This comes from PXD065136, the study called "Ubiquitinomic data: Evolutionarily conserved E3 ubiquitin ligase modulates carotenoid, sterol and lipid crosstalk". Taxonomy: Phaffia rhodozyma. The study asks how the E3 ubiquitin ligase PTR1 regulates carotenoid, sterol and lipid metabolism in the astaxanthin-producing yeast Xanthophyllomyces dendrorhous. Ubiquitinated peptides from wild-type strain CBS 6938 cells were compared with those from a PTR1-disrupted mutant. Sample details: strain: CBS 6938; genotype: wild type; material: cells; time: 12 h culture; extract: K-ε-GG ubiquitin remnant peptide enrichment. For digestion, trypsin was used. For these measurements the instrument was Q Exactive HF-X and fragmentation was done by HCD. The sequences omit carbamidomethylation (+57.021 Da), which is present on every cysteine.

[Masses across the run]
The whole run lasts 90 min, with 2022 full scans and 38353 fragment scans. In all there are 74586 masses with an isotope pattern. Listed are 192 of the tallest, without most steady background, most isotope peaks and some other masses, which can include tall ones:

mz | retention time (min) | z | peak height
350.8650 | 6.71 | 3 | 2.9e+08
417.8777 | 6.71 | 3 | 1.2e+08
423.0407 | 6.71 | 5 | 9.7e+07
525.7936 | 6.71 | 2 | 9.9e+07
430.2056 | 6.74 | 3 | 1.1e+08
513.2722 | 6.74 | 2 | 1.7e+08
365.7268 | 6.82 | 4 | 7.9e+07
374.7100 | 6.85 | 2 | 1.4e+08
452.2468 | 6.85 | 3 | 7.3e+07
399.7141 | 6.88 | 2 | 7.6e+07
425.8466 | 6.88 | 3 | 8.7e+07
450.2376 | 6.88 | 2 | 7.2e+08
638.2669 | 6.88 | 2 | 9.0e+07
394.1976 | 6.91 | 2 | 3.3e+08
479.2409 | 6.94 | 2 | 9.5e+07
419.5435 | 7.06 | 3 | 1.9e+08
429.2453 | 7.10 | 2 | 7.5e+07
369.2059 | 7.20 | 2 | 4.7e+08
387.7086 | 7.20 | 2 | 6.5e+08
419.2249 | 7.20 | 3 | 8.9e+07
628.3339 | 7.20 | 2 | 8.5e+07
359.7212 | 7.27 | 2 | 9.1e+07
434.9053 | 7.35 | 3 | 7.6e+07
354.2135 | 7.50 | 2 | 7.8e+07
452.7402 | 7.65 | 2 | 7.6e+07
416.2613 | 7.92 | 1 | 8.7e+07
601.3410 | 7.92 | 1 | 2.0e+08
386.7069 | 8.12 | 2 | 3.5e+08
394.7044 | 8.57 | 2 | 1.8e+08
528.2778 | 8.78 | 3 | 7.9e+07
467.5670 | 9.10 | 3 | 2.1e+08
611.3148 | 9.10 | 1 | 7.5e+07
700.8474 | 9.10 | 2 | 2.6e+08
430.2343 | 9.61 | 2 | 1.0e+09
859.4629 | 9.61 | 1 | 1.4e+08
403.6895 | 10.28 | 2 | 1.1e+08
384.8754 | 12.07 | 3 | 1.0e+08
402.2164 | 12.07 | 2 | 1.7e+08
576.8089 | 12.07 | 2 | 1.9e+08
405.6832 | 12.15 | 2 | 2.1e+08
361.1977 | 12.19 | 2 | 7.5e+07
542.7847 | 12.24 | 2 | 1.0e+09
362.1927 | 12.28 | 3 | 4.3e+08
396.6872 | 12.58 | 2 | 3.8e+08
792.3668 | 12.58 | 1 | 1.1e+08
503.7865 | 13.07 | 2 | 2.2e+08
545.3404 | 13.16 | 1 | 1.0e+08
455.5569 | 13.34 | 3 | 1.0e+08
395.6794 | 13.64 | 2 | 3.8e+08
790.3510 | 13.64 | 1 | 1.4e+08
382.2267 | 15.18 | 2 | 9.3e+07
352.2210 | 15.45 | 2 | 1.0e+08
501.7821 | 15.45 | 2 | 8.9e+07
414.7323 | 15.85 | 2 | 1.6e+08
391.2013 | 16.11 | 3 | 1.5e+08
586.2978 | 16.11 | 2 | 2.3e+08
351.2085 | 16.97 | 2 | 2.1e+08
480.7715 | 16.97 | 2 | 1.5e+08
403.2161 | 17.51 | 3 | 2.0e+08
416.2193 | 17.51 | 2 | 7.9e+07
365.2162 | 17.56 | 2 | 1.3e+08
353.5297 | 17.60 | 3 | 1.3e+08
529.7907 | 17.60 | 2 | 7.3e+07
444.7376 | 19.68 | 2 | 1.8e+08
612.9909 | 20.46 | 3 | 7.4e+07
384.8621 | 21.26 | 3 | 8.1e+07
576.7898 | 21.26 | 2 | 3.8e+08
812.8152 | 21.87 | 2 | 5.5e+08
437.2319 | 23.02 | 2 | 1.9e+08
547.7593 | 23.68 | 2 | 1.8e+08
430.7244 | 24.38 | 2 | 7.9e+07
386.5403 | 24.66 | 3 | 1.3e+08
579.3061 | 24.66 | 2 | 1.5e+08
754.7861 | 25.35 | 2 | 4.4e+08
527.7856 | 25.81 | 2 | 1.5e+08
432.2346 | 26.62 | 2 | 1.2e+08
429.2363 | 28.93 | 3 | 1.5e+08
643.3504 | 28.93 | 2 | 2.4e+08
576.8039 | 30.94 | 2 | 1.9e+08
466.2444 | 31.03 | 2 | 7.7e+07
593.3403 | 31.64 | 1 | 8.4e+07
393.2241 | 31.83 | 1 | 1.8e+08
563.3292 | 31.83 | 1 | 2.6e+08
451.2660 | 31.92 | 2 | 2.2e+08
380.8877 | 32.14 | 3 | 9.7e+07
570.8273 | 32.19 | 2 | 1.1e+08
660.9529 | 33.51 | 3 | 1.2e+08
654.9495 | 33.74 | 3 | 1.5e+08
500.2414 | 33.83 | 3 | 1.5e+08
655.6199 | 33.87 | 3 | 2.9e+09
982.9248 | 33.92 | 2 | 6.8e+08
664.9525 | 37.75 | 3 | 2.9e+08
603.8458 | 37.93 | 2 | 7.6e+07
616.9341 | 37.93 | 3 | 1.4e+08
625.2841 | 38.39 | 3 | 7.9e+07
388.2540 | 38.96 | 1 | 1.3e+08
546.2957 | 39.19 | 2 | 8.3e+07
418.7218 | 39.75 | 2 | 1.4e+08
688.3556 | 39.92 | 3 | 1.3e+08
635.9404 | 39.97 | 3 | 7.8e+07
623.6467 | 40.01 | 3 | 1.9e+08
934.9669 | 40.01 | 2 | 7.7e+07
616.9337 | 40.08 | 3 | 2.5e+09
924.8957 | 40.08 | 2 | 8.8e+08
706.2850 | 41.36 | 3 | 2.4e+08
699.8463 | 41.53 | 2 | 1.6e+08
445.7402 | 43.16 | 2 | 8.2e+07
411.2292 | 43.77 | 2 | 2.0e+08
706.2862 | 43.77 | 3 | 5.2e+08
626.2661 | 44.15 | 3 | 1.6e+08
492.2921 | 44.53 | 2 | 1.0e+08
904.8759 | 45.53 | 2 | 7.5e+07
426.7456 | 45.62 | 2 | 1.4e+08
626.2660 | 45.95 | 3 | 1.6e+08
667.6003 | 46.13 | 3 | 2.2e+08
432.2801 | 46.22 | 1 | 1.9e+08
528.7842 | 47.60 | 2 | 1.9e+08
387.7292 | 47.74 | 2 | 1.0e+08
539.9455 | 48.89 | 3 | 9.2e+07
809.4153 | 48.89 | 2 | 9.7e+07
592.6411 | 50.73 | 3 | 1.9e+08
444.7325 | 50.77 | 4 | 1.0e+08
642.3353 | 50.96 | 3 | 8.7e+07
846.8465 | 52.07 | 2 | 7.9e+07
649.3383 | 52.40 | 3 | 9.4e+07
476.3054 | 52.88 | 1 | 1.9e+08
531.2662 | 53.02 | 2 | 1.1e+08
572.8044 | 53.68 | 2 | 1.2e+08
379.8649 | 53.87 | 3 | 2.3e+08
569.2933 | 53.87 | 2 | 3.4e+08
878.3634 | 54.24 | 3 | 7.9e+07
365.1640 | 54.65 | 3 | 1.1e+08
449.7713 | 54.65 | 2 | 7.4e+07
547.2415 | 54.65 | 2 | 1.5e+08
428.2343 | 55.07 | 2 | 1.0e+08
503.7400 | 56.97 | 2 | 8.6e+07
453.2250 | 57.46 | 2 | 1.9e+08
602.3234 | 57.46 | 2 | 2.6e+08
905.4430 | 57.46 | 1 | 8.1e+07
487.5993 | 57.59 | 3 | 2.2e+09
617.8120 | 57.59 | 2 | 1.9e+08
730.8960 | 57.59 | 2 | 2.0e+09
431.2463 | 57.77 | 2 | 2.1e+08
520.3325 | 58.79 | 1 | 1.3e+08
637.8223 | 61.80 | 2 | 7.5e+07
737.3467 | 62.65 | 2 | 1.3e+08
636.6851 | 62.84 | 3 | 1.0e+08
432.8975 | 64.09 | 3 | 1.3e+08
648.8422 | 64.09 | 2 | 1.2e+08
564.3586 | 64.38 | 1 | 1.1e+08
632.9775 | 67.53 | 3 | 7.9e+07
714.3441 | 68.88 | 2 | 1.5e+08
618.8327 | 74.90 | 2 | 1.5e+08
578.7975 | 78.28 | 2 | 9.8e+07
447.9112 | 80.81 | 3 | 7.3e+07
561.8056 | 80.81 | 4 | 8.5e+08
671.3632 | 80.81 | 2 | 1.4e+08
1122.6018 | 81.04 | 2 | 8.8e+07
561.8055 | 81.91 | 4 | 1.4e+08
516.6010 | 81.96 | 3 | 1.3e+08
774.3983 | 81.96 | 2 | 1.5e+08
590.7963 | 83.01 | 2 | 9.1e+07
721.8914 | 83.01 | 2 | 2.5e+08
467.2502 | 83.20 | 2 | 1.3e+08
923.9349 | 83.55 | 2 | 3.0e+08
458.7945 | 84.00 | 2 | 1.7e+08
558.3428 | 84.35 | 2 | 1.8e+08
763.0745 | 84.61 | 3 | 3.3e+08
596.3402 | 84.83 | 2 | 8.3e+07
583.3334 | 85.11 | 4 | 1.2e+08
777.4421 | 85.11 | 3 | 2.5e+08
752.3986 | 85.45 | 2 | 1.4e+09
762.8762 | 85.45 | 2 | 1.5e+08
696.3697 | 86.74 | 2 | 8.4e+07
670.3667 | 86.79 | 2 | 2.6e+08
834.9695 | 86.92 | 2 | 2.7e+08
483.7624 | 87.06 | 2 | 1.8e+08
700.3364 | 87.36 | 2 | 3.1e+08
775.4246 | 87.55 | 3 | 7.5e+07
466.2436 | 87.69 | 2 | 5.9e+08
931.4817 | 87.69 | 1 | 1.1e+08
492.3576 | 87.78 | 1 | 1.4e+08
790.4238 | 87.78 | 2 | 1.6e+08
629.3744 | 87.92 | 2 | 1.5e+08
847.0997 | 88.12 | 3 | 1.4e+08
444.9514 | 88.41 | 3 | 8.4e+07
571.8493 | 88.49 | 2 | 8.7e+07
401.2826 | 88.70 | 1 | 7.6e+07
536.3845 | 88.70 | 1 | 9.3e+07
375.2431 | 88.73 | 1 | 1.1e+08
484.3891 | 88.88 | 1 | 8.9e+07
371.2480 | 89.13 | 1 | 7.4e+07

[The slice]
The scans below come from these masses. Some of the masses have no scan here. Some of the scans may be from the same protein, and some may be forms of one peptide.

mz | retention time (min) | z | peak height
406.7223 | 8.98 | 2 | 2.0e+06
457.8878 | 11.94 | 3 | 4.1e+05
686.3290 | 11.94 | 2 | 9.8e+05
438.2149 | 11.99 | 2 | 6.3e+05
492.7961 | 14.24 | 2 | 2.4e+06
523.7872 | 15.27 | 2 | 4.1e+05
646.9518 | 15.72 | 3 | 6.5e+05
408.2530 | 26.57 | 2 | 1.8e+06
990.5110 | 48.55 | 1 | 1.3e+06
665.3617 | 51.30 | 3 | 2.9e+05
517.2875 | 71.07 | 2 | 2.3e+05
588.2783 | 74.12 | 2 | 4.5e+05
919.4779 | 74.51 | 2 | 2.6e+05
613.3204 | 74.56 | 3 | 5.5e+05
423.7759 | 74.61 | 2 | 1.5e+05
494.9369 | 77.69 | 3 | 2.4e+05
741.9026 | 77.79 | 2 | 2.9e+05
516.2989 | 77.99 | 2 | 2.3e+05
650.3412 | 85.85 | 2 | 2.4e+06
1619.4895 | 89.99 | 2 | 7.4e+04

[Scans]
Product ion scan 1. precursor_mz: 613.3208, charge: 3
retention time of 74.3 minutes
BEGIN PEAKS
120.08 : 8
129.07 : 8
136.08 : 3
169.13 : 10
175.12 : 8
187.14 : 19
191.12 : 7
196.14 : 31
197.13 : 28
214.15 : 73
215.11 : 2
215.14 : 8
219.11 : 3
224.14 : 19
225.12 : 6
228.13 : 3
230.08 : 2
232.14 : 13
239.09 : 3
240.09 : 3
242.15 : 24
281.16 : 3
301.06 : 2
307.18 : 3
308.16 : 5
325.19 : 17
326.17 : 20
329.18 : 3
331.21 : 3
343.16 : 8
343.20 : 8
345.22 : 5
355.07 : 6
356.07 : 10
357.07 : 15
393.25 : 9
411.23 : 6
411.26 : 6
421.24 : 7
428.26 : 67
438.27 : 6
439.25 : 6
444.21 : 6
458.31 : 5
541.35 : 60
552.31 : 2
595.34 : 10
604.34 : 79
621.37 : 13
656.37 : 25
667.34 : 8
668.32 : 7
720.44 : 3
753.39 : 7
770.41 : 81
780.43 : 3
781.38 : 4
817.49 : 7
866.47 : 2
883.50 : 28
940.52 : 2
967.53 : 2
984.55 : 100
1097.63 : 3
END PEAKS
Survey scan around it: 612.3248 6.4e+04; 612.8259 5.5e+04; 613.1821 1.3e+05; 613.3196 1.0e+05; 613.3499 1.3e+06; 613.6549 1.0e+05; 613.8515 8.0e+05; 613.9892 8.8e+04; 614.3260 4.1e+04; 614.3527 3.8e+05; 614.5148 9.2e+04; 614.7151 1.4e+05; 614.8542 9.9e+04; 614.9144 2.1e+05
Labelled peaks: y1 +R = 175.12 | y2 +G = 232.14 | y3 +L = 345.22 | y4 +L = 458.31 | y5 +Y = 621.37 | y6 +V = 720.44 | y7 +P = 817.49 | b2 +AF = 219.11 | y2-NH3 = 215.11 | y5-NH3 = 604.34 | a2 = 191.12 | immonium F = 120.08 | immonium Y = 136.08
Match: AFQSEK(+114.04)DTPVYLLGR (confidence 99%)

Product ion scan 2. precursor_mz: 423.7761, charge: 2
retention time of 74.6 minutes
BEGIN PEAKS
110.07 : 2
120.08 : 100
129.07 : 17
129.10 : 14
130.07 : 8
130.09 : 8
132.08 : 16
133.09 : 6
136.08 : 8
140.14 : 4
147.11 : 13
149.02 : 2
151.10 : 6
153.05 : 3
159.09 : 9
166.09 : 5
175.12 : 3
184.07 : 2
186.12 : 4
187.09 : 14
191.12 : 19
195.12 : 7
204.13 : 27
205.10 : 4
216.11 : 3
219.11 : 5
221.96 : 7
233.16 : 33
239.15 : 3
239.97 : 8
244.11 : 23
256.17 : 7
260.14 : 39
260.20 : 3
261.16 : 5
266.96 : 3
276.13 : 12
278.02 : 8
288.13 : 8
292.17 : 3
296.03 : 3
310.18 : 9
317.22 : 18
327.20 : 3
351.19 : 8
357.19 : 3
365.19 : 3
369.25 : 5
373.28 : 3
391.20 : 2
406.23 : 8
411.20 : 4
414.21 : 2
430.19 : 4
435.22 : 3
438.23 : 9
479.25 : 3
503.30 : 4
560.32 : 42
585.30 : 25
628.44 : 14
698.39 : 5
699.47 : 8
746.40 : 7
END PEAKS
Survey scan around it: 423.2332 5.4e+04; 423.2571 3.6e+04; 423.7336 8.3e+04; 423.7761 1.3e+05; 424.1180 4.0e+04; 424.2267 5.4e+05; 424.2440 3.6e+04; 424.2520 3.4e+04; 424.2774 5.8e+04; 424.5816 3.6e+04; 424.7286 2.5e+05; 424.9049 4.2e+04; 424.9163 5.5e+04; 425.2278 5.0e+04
Labelled peaks: y1 +K = 147.11 | y2 +L = 260.20 | y3 +L = 373.28 | y6 +GVV = 628.44 | y7 +A = 699.47 | b2 +FA = 219.11 | b3 +G = 276.13 | y1-H2O = 129.10 | y1-NH3 = 130.09 | b4-H2O = 357.19 | a2 = 191.12 | internal-GVV = 256.17 | internal-AGVV = 327.20 | internal-GVVL = 369.25 | immonium F = 120.08
Match: FAGVVLLK (confidence 99%)
Probable co-eluting peptide: TWGWIGK, charge 2, m/z 424.23; its peaks: y2 = 204.13 | b2 = 288.13 | y3 = 317.22 | y4 = 503.30 | y5 = 560.32 | y6 = 746.40

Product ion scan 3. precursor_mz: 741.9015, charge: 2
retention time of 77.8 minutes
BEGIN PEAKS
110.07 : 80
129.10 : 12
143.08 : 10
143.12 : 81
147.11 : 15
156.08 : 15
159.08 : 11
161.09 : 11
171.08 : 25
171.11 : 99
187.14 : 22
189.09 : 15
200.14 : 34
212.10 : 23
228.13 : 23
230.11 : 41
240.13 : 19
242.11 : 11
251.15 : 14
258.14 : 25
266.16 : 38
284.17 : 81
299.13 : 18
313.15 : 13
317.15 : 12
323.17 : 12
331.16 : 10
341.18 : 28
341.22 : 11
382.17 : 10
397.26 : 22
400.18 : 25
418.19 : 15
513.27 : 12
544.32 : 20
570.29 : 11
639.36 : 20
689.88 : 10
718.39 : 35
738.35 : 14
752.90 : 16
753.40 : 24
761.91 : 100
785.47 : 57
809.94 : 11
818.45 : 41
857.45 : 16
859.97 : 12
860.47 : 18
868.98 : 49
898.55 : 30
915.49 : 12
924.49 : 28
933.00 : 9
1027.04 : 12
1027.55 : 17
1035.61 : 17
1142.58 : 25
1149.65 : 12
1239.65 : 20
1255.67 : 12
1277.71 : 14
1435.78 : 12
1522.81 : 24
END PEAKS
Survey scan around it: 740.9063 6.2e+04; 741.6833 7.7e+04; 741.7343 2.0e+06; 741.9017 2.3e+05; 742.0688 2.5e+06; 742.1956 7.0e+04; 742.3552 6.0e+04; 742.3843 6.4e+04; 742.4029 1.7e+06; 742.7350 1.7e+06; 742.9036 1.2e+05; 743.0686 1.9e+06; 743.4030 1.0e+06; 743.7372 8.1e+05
Labelled peaks: y1 +K = 147.11 | y6 = 857.45 | y9 +GEV = 1142.58 | y10 +L = 1255.67 | b2 +NL = 228.13 | b3 +L = 341.22 | y1-H2O = 129.10 | a2 = 200.14
Match: NLLGEVYFGK(+114.04)TK (confidence 90%)

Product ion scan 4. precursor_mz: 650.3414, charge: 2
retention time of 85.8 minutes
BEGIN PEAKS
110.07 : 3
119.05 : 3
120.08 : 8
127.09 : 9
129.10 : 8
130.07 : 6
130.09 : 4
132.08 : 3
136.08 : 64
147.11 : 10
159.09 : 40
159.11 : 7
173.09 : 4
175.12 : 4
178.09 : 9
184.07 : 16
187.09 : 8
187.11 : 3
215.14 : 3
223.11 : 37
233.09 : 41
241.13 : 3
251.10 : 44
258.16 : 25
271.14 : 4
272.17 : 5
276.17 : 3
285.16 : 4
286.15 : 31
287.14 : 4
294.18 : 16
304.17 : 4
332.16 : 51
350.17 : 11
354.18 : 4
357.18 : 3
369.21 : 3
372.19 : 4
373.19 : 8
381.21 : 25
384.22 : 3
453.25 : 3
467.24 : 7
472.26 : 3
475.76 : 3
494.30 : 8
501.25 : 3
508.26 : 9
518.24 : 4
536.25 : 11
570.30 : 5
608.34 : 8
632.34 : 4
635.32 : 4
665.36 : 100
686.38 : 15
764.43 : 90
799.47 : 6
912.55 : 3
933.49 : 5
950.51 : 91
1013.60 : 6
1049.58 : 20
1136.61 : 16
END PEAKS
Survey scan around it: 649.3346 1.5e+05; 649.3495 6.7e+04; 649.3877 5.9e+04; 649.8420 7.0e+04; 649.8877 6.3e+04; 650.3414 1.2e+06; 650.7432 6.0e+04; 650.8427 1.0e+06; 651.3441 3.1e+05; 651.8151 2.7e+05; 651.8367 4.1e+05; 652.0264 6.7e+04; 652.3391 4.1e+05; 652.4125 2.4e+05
Labelled peaks: y1 +K = 147.11 | y2 +F = 294.18 | y3 +S = 381.21 | y4 +L = 494.30 | y5 +N = 608.34 | y6 +G = 665.36 | y7 +V = 764.43 | y8 +W = 950.51 | y8²⁺ = 475.76 | y9 +V = 1049.58 | y10 +S = 1136.61 | b2 +YS = 251.10 | b3 +V = 350.17 | b4 +W = 536.25 | b5 +V = 635.32 | y1-H2O = 129.10 | y1-NH3 = 130.09 | y2-H2O = 276.17 | y8-NH3 = 933.49 | y8-NH3²⁺ = 467.24 | b2-H2O = 233.09 | b3-H2O = 332.16 | b4-H2O = 518.24 | a2 = 223.11 | a4 = 508.26 | internal-SV-CO = 159.11 | internal-SV = 187.11 | internal-VW-CO = 258.16 | internal-VGN = 271.14 | internal-GNL = 285.16 | internal-VW = 286.15 | internal-GNLS = 372.19 | internal-SVW = 373.19 | internal-VGNL = 384.22 | internal-SVWV = 472.26 | immonium F = 120.08 | immonium Y = 136.08 | immonium W = 159.09
Match: YSVWVGNLSFK (confidence 99%)
Probable co-eluting peptide: TAITLLPELTAR, charge 2, m/z 649.89; its peaks: b2 = 173.09 | y1 = 175.12 | y6 = 686.38 | y7 = 799.47 | y8 = 912.55 | y9 = 1013.60

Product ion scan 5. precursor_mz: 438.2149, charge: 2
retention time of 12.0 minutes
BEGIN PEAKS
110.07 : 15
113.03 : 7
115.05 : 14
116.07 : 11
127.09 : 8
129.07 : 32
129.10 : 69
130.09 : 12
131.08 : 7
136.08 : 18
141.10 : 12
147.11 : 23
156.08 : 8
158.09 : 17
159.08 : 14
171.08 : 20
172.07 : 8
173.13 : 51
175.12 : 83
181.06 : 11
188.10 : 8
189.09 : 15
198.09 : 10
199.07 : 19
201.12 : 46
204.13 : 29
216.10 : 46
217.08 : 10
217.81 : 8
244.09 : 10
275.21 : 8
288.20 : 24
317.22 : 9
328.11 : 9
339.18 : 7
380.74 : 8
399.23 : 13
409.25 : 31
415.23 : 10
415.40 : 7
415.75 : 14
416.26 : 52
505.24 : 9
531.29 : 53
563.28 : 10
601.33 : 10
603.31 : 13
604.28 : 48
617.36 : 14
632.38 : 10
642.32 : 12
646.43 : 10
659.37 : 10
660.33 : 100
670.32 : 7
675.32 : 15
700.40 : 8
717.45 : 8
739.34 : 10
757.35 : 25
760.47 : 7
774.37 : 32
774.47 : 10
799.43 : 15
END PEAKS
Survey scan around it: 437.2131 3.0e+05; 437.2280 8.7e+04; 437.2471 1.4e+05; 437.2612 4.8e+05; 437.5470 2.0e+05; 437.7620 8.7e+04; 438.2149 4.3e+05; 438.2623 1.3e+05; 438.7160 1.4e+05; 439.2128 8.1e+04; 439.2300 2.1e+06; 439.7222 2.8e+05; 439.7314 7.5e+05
Labelled peaks: y1 +R = 175.12 | y2 +L = 288.20 | y3 +Q = 416.26 | y4 +D = 531.29 | y5 +E = 660.33 | y6 +N = 774.37 | b2 +TN = 216.10 | y1-NH3 = 158.09 | y3-NH3 = 399.23 | y5-H2O = 642.32 | y6-NH3 = 757.35 | b2-H2O = 198.09 | b2-NH3 = 199.07 | b3-NH3 = 328.11 | a2 = 188.10
Match: TNEDQLR (confidence 99%)

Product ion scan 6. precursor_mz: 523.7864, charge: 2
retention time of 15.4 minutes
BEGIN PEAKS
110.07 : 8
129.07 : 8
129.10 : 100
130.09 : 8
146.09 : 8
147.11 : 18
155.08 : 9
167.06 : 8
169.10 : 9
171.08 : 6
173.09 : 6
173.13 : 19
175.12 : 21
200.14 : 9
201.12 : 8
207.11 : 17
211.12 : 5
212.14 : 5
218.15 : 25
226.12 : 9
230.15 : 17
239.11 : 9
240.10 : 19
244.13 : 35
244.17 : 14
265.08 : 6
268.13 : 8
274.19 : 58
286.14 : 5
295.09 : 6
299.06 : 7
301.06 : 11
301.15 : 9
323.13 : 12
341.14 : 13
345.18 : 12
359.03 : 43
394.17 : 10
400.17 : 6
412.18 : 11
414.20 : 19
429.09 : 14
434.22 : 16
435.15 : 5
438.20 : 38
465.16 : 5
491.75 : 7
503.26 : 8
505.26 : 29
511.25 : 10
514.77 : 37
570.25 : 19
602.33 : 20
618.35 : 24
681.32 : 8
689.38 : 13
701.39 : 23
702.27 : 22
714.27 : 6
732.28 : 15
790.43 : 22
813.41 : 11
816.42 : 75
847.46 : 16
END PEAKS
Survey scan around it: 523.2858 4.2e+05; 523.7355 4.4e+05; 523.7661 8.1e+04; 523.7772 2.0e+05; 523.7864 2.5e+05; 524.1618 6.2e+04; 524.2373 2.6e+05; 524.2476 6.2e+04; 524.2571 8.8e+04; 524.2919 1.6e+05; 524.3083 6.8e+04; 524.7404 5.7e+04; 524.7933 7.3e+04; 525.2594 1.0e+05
Labelled peaks: y1 +R = 175.12 | y2 +V = 274.19 | y4 +ND = 503.26 | y5 +V = 602.33 | y6 +V = 701.39 | y7 +D = 816.42 | b2 +TK = 230.15 | b3 +D = 345.18 | b2-H2O = 212.14 | parent-NH3²⁺ = 514.77
Match: TKDVVNDVR with an M+1 precursor (confidence 99%)

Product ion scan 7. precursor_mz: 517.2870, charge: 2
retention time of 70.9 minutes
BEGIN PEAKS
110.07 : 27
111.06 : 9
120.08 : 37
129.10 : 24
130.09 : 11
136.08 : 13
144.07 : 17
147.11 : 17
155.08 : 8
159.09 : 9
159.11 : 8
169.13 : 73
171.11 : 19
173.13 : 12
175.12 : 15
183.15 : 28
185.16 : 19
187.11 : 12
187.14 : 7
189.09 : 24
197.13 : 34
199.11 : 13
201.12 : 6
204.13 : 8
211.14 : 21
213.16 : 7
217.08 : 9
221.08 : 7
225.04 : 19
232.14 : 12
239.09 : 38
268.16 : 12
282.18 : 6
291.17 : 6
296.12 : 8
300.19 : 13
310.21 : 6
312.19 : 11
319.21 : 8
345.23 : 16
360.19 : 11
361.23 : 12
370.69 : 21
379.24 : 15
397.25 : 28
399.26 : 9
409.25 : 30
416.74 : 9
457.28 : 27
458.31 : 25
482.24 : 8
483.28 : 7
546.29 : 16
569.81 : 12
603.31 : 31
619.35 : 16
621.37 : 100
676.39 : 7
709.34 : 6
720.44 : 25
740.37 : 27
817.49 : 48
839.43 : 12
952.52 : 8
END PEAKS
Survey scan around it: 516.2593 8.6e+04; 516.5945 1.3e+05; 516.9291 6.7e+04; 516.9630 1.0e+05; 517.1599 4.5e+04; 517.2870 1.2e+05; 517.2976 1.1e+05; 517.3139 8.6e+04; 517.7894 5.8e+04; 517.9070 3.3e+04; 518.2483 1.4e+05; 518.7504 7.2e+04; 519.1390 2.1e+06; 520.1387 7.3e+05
Against scan 1, this peptide measures about 804.38 Da lighter. The peaks in common include scan 1's y1, y2, y3, y4, y5, y6 and y7.
Labelled peaks: y1 +R = 175.12 | y2 +G = 232.14 | y3 +L = 345.23 | y4 +L = 458.31 | y5 +Y = 621.37 | y6 +V = 720.44 | y7 +P = 817.49 | y7²⁺ = 409.25 | b2 +DT = 217.08 | b3-H2O = 296.12 | a2 = 189.09 | internal-PVY = 360.19 | immonium Y = 136.08
Match: DTPVYLLGR (confidence 99%)
Probable co-eluting peptide: TPLVSVLVHGPASSGK, charge 3, m/z 516.96; its peaks: y1 = 147.11 | b2 = 199.11 | y2 = 204.13 | y3 = 291.17 | b3 = 312.19 | y6 = 546.29 | y7 = 603.31 | y8 = 740.37 | y9 = 839.43 | y10 = 952.52

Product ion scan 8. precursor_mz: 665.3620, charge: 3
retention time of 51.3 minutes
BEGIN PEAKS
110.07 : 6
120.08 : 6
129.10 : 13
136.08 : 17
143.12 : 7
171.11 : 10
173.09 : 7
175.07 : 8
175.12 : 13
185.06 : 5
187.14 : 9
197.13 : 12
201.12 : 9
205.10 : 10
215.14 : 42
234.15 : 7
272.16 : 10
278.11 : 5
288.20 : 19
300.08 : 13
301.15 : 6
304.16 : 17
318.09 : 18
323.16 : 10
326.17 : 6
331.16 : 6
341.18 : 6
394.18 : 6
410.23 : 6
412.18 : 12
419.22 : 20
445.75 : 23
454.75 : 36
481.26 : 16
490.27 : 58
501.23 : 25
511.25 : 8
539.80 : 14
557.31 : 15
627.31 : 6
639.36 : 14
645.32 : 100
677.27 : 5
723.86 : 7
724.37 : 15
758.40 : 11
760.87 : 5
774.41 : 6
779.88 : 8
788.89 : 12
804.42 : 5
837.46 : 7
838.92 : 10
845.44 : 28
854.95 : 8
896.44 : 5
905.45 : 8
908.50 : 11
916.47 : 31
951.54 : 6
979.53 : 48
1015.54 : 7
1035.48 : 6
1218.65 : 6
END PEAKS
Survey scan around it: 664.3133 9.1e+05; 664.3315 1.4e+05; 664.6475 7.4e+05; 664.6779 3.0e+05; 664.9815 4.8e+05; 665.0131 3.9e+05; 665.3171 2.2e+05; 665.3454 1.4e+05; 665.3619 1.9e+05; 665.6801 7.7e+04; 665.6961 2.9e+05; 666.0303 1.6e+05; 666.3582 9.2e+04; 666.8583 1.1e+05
Labelled peaks: y2 +SK = 234.15 | y4 +GQ = 419.22 | y6 +PE = 645.32 | y6²⁺ = 323.16 | y7 +L = 758.40 | y8 +S = 845.44 | y9 +A = 916.47 | y10 +V = 1015.54 | b6 = 639.36 | b8 +PT = 837.46 | b9 +A = 908.50 | b9²⁺ = 454.75 | b10 +A = 979.53 | b10²⁺ = 490.27 | b11²⁺ +V = 539.80 | y1-H2O = 129.10 | y3-NH3²⁺ = 173.09 | y6-H2O = 627.31 | b8-H2O²⁺ = 410.23 | b9-H2O²⁺ = 445.75 | b10-H2O²⁺ = 481.26 | b13-H2O = 1218.65 | a10 = 951.54 | internal-VA-CO = 143.12 | internal-VA = 171.11 | internal-PV = 197.13 | internal-SL = 201.12 | internal-ASL = 272.16 | internal-APTA = 341.18 | internal-PEGQ = 412.18
Match: TNRPVAPTAAVASLPEGQSK (confidence 99%)

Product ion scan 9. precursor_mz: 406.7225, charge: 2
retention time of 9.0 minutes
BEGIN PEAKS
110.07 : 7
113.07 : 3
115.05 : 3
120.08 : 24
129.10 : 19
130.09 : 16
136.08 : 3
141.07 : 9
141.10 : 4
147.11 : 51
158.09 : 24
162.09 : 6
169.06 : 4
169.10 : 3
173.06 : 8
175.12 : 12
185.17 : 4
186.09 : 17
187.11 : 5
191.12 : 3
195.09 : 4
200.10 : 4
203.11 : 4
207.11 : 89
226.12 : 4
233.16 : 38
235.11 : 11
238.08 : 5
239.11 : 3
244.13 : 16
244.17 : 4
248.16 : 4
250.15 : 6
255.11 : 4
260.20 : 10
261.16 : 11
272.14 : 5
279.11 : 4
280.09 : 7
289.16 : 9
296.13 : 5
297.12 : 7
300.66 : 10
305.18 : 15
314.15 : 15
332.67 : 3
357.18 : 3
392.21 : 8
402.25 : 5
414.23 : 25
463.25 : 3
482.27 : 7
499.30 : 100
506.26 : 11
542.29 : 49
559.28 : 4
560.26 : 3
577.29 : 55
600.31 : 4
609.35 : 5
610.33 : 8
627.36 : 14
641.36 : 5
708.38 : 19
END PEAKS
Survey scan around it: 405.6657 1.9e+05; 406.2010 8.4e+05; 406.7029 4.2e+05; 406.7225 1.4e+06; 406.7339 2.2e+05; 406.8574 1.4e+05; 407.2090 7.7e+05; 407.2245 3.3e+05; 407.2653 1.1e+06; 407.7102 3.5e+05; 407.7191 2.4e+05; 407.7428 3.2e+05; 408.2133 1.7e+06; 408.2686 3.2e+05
Labelled peaks: y1 +R = 175.12 | y2 +N = 289.16 | y3 +I = 402.25 | y4 +P = 499.30 | y4²⁺ = 250.15 | y5 +Q = 627.36 | b2 +NA = 186.09 | b3 +Q = 314.15 | y2-NH3 = 272.14 | y4-NH3 = 482.27 | y5-NH3 = 610.33 | b2-NH3 = 169.06 | b3-H2O = 296.13 | b3-NH3 = 297.12 | a2 = 158.09
Match: NAQPINR (confidence 99%)

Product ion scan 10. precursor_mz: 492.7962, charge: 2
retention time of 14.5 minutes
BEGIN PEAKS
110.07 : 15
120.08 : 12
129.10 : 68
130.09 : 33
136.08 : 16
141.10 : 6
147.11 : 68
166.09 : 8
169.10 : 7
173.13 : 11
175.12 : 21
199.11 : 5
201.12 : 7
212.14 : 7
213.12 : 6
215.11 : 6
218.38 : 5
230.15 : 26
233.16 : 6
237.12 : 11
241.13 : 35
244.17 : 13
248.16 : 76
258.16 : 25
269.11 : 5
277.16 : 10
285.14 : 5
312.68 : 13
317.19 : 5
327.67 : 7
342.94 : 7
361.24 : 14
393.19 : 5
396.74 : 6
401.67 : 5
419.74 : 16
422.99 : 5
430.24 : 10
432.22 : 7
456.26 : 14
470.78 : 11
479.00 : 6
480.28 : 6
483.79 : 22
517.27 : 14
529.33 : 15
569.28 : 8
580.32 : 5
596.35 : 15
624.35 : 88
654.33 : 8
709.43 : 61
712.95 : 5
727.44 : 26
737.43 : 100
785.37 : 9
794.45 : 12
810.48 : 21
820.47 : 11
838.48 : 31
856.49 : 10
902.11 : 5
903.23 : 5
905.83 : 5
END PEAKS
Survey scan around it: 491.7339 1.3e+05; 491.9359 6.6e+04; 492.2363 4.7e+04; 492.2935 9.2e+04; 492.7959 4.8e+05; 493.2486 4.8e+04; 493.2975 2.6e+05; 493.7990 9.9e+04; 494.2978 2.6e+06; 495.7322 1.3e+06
Labelled peaks: y1 +K = 147.11 | y2 +T = 248.16 | y3 +L = 361.24 | y5 +PA = 529.33 | y7 +PT = 727.44 | b2 +TR = 258.16 | b4 +PT = 456.26 | b5²⁺ +P = 277.16 | b6 +A = 624.35 | b6²⁺ = 312.68 | b7 +L = 737.43 | b8 +T = 838.48 | b8²⁺ = 419.74 | y1-H2O = 129.10 | y1-NH3 = 130.09 | y2-H2O = 230.15 | b2-NH3 = 241.13 | b8-H2O = 820.47 | a6 = 596.35 | a7 = 709.43 | a8 = 810.48 | parent-H2O²⁺ = 483.79 | internal-PA-CO = 141.10 | internal-PA = 169.10 | internal-PT = 199.11 | internal-PTPAL = 480.28
Match: TRPTPALTK (confidence 99%)

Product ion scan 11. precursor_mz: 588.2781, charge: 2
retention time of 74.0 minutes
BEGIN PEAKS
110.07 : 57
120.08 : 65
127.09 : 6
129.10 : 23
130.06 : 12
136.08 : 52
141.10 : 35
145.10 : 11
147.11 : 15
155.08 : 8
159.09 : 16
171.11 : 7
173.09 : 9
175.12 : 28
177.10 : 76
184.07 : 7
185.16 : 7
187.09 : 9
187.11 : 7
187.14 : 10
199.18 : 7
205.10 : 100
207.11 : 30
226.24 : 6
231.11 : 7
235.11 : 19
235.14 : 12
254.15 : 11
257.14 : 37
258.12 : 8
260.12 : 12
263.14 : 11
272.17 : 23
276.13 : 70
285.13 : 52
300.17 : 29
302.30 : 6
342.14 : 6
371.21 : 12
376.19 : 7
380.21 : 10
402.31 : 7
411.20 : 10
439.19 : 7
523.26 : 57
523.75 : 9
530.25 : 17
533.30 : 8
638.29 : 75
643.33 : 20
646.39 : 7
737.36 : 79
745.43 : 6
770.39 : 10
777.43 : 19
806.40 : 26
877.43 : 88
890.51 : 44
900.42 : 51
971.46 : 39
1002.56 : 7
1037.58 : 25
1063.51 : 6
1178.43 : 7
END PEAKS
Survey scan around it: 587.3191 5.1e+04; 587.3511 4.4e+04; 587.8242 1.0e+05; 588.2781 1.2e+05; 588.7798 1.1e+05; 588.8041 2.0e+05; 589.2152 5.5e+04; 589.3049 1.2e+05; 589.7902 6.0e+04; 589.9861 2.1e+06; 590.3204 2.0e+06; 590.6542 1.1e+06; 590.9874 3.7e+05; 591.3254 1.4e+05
Labelled peaks: y1 +R = 175.12 | y3 +SN = 376.19 | y4 +F = 523.26 | y5 +D = 638.29 | y6 +V = 737.36 | y7 +Y = 900.42 | y8 +A = 971.46 | b2 +GF = 205.10 | b3 +A = 276.13 | b4 +Y = 439.19 | b2-H2O = 187.09 | b3-H2O = 258.12 | a2 = 177.10 | a4 = 411.20 | internal-AY-CO = 207.11 | internal-AY = 235.11 | internal-YV-CO = 235.14 | internal-YV = 263.14 | immonium F = 120.08 | immonium Y = 136.08
Match: GFAYVDFSNR (confidence 99%)

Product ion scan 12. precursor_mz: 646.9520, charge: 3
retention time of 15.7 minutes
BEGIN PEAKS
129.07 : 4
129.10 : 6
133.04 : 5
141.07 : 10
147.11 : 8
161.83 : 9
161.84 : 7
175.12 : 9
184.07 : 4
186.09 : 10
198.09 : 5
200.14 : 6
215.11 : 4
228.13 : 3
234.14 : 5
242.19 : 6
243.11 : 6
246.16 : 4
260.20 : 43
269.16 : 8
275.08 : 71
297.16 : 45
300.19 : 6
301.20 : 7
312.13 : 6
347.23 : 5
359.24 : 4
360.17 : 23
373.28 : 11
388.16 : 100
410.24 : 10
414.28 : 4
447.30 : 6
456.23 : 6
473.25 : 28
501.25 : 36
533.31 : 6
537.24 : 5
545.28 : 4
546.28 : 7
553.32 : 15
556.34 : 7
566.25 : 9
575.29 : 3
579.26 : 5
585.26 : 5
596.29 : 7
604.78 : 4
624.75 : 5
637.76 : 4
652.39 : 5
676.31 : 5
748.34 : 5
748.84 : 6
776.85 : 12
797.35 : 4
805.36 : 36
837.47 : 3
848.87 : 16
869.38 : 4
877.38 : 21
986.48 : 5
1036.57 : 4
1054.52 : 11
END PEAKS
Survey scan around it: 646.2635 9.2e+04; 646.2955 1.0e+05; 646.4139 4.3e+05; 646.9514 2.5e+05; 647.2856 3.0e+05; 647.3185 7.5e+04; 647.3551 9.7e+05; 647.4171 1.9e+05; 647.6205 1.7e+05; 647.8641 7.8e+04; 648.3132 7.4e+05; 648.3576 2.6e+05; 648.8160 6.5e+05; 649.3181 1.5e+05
Labelled peaks: y1 +R = 175.12 | y2 +A = 246.16 | y3 +L = 359.24 | y5 +GH = 553.32 | y6 +V = 652.39 | y8 +GQ = 837.47 | y10 +GC = 1054.52 | y11²⁺ +H = 596.29 | y12²⁺ +C = 676.31 | y14²⁺ +GS = 748.34 | y15²⁺ +G = 776.85 | y16²⁺ +G = 805.36 | y17²⁺ +S = 848.87 | y18²⁺ +G = 877.38 | y18³⁺ = 585.26 | b3 +GGA = 186.09 | b4 +G = 243.11 | b5-H2O = 312.13 | a4 = 215.11 | internal-GCG = 275.08 | immonium C(cam) = 133.04 | y14²⁺ iso1 = 748.84
Match: GGAGSGGGSCHGCGQVGHLAR (confidence 75%) or none of these (confidence 25%)

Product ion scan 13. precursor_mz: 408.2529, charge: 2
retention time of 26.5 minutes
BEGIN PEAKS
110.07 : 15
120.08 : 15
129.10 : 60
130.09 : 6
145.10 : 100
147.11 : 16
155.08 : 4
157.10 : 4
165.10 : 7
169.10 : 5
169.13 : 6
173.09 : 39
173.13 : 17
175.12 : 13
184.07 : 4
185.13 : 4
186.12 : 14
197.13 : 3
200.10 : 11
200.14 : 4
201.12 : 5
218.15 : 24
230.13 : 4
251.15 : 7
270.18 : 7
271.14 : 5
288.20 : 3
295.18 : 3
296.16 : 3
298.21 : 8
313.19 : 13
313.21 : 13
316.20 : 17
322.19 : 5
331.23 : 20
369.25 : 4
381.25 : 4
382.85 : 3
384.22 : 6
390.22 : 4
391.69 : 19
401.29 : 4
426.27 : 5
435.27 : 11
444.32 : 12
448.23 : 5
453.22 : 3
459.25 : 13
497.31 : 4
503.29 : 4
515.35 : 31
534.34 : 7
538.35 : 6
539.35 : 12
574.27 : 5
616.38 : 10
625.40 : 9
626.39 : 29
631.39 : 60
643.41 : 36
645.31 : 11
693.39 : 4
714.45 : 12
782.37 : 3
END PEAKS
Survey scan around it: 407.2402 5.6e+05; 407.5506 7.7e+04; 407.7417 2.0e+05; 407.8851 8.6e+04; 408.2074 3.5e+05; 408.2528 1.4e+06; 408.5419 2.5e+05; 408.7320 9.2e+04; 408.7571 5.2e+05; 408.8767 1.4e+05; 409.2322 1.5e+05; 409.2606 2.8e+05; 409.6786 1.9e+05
Labelled peaks: y1 +K = 147.11 | y2 +A = 218.15 | y3 +L = 331.23 | y4 +L = 444.32 | y5 +A = 515.35 | y6 +Q = 643.41 | y7 +A = 714.45 | b2 +TA = 173.09 | y1-H2O = 129.10 | y1-NH3 = 130.09 | y2-H2O = 200.14 | y2-NH3 = 201.12 | y6-NH3 = 626.39 | b2-H2O = 155.08 | a2 = 145.10 | internal-AL = 185.13 | internal-AQ = 200.10 | internal-AQA = 271.14 | internal-ALL = 298.21 | internal-QAL = 313.19 | internal-ALLA = 369.25 | internal-AQAL = 384.22 | internal-QALL = 426.27
Match: TAQALLAK (confidence 99%)

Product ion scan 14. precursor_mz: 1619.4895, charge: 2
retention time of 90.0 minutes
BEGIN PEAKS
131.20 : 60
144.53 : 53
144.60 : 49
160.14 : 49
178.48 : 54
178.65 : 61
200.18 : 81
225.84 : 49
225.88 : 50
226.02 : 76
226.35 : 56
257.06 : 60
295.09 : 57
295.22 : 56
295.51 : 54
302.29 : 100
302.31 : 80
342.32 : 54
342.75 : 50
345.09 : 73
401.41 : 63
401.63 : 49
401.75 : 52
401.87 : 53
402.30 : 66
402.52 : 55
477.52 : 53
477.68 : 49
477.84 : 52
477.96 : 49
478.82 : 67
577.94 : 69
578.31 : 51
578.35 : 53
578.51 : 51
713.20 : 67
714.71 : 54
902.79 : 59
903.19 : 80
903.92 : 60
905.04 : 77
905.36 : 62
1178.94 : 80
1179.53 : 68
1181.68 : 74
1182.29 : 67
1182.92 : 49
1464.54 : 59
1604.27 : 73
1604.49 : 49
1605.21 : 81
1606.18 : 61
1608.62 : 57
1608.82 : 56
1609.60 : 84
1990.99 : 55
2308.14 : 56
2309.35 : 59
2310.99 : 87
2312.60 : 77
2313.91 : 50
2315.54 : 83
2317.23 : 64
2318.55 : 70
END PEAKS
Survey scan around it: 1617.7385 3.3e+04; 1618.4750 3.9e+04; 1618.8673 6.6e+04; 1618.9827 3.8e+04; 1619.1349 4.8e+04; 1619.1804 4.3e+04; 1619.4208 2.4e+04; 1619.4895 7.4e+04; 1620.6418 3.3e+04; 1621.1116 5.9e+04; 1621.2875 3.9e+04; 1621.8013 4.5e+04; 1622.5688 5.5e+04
Labelled peaks: nothing assigned
Match: none found

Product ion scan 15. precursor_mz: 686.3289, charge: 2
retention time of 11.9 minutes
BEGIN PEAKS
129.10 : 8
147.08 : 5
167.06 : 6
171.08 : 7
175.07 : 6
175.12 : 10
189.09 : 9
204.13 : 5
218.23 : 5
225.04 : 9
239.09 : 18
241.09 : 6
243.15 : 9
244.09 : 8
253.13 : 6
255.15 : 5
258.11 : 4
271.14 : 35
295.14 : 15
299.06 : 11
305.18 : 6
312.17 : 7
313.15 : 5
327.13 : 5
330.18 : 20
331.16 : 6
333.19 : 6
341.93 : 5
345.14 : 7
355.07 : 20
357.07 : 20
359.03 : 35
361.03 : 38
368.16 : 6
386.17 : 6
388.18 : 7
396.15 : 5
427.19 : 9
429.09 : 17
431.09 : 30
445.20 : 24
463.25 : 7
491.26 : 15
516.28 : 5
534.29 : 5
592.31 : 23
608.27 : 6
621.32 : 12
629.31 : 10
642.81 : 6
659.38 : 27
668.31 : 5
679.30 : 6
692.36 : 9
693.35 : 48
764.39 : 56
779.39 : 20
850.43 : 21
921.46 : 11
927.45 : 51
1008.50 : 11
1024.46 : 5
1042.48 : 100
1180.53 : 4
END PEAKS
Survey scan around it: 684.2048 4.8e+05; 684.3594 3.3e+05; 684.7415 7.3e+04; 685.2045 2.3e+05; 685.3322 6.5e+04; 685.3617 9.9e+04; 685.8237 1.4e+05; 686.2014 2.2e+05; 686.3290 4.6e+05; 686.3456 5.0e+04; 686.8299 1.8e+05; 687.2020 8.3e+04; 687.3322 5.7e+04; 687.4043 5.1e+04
Labelled peaks: y1 +R = 175.12 | y3 +SA = 333.19 | y5 +GT = 491.26 | y6 +T = 592.31 | y7 +T = 693.35 | y8 +A = 764.39 | y9 +Y = 927.45 | y10 +D = 1042.48 | y11²⁺ +K(+114.04) = 642.81 | b2 +SK(+114.04) = 330.18 | b3 +D = 445.20 | b4 +Y = 608.27 | b5 +A = 679.30 | y10-H2O = 1024.46 | b2-H2O = 312.17 | b2-NH3 = 313.15 | b3-H2O = 427.19 | internal-TS-H2O = 171.08 | internal-TS = 189.09 | internal-ATTG = 331.16
Match: SK(+114.04)DYATTGTSAR (confidence 99%)

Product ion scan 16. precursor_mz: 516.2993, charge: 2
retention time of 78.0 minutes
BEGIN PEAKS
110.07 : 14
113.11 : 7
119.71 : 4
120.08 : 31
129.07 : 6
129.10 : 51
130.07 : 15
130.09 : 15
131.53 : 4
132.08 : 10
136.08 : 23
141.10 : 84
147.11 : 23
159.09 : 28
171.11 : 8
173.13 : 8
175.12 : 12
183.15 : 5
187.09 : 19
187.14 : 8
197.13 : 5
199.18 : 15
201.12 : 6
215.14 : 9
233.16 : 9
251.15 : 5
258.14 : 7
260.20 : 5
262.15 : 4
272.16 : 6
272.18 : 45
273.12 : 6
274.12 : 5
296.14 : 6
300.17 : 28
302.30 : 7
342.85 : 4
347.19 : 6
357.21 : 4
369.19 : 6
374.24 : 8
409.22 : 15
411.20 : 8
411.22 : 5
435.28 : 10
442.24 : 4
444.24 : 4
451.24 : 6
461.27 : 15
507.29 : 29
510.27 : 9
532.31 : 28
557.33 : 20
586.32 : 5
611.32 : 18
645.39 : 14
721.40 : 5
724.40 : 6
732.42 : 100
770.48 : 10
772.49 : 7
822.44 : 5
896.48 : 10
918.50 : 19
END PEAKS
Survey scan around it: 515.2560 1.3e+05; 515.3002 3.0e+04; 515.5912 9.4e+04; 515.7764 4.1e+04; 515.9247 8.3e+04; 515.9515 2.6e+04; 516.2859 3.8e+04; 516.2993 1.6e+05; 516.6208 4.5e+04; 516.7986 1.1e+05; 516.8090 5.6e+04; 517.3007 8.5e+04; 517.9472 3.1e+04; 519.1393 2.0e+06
Labelled peaks: y1 +K = 147.11 | y2 +L = 260.20 | y3 +N = 374.24 | y4 +S = 461.27 | y5 +A = 532.31 | y6 +L = 645.39 | y7 +S = 732.42 | y8 +W = 918.50 | b2 +IW = 300.17 | y1-H2O = 129.10 | y1-NH3 = 130.09 | y3-NH3 = 357.21 | y4-NH3 = 444.24 | y5-NH3²⁺ = 258.14 | y8-NH3²⁺ = 451.24 | b3-H2O = 369.19 | a2 = 272.18 | parent-H2O²⁺ = 507.29 | internal-SL-CO = 173.13 | internal-SL = 201.12 | internal-SLA = 272.16 | internal-ASN = 273.12 | internal-WS = 274.12 | immonium W = 159.09
Match: IWSLASNLK (confidence 99%)

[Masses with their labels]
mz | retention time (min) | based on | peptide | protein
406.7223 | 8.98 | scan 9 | NAQPINR | Uncharacterized protein (A0A0F7SIA2)
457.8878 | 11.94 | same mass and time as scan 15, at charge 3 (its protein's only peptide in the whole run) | SK(+114.04)DYATTGTSAR | Predicted mechanosensitive ion channel (A0A0F7SUX1) (rests on one peptide)
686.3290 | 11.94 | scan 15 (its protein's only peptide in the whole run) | SK(+114.04)DYATTGTSAR | Predicted mechanosensitive ion channel (A0A0F7SUX1) (rests on one peptide)
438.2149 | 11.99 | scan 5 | TNEDQLR | Nuclear localization sequence binding protein (A0A0F7SP83)
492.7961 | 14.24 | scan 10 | TRPTPALTK | RRP9
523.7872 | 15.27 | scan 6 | TKDVVNDVR with an M+1 precursor | F-actin-capping protein subunit beta (A0A0F7SIY7)
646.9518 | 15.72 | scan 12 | GGAGSGGGSCHGCGQVGHLAR (uncertain) | -
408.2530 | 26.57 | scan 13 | TAQALLAK | Nuclear localization sequence binding protein (A0A0F7SP83)
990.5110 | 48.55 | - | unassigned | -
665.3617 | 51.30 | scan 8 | TNRPVAPTAAVASLPEGQSK | Nuclear localization sequence binding protein (A0A0F7SP83)
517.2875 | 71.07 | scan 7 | DTPVYLLGR | Uncharacterized protein (A0A0F7SIA2)
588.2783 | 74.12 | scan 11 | GFAYVDFSNR | Nuclear localization sequence binding protein (A0A0F7SP83)
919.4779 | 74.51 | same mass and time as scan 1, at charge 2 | AFQSEK(+114.04)DTPVYLLGR | Uncharacterized protein (A0A0F7SIA2)
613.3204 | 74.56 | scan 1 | AFQSEK(+114.04)DTPVYLLGR | Uncharacterized protein (A0A0F7SIA2)
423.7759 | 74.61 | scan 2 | FAGVVLLK | F-actin-capping protein subunit beta (A0A0F7SIY7)
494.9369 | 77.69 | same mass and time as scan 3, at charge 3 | NLLGEVYFGK(+114.04)TK | F-actin-capping protein subunit beta (A0A0F7SIY7)
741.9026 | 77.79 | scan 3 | NLLGEVYFGK(+114.04)TK | F-actin-capping protein subunit beta (A0A0F7SIY7)
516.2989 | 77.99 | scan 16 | IWSLASNLK | RRP9
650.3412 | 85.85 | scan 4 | YSVWVGNLSFK | Nuclear localization sequence binding protein (A0A0F7SP83)
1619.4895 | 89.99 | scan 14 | unassigned | -

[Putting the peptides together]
- Scans 1, 7 and 9: 3 peptides of Uncharacterized protein (A0A0F7SIA2, Phaffia rhodozyma). These scans cover residues 9-15 and 34-48 of its 81 residues.
- Scans 2, 3 and 6: 3 peptides of F-actin-capping protein subunit beta (A0A0F7SIY7, Phaffia rhodozyma). These scans cover residues 132-139 and 233-251 of its 275 residues.
- Scans 4, 5, 8, 11 and 13: 5 peptides of Nuclear localization sequence binding protein (A0A0F7SP83, Phaffia rhodozyma). These scans cover residues 156-173, 246-255, 283-302 and 305-312 of its 606 residues.
- Scans 10 and 16: 2 peptides of Rrp9 (RRP9, A0A1C9U692, Phaffia rhodozyma). These scans cover residues 32-40 and 483-491 of its 619 residues.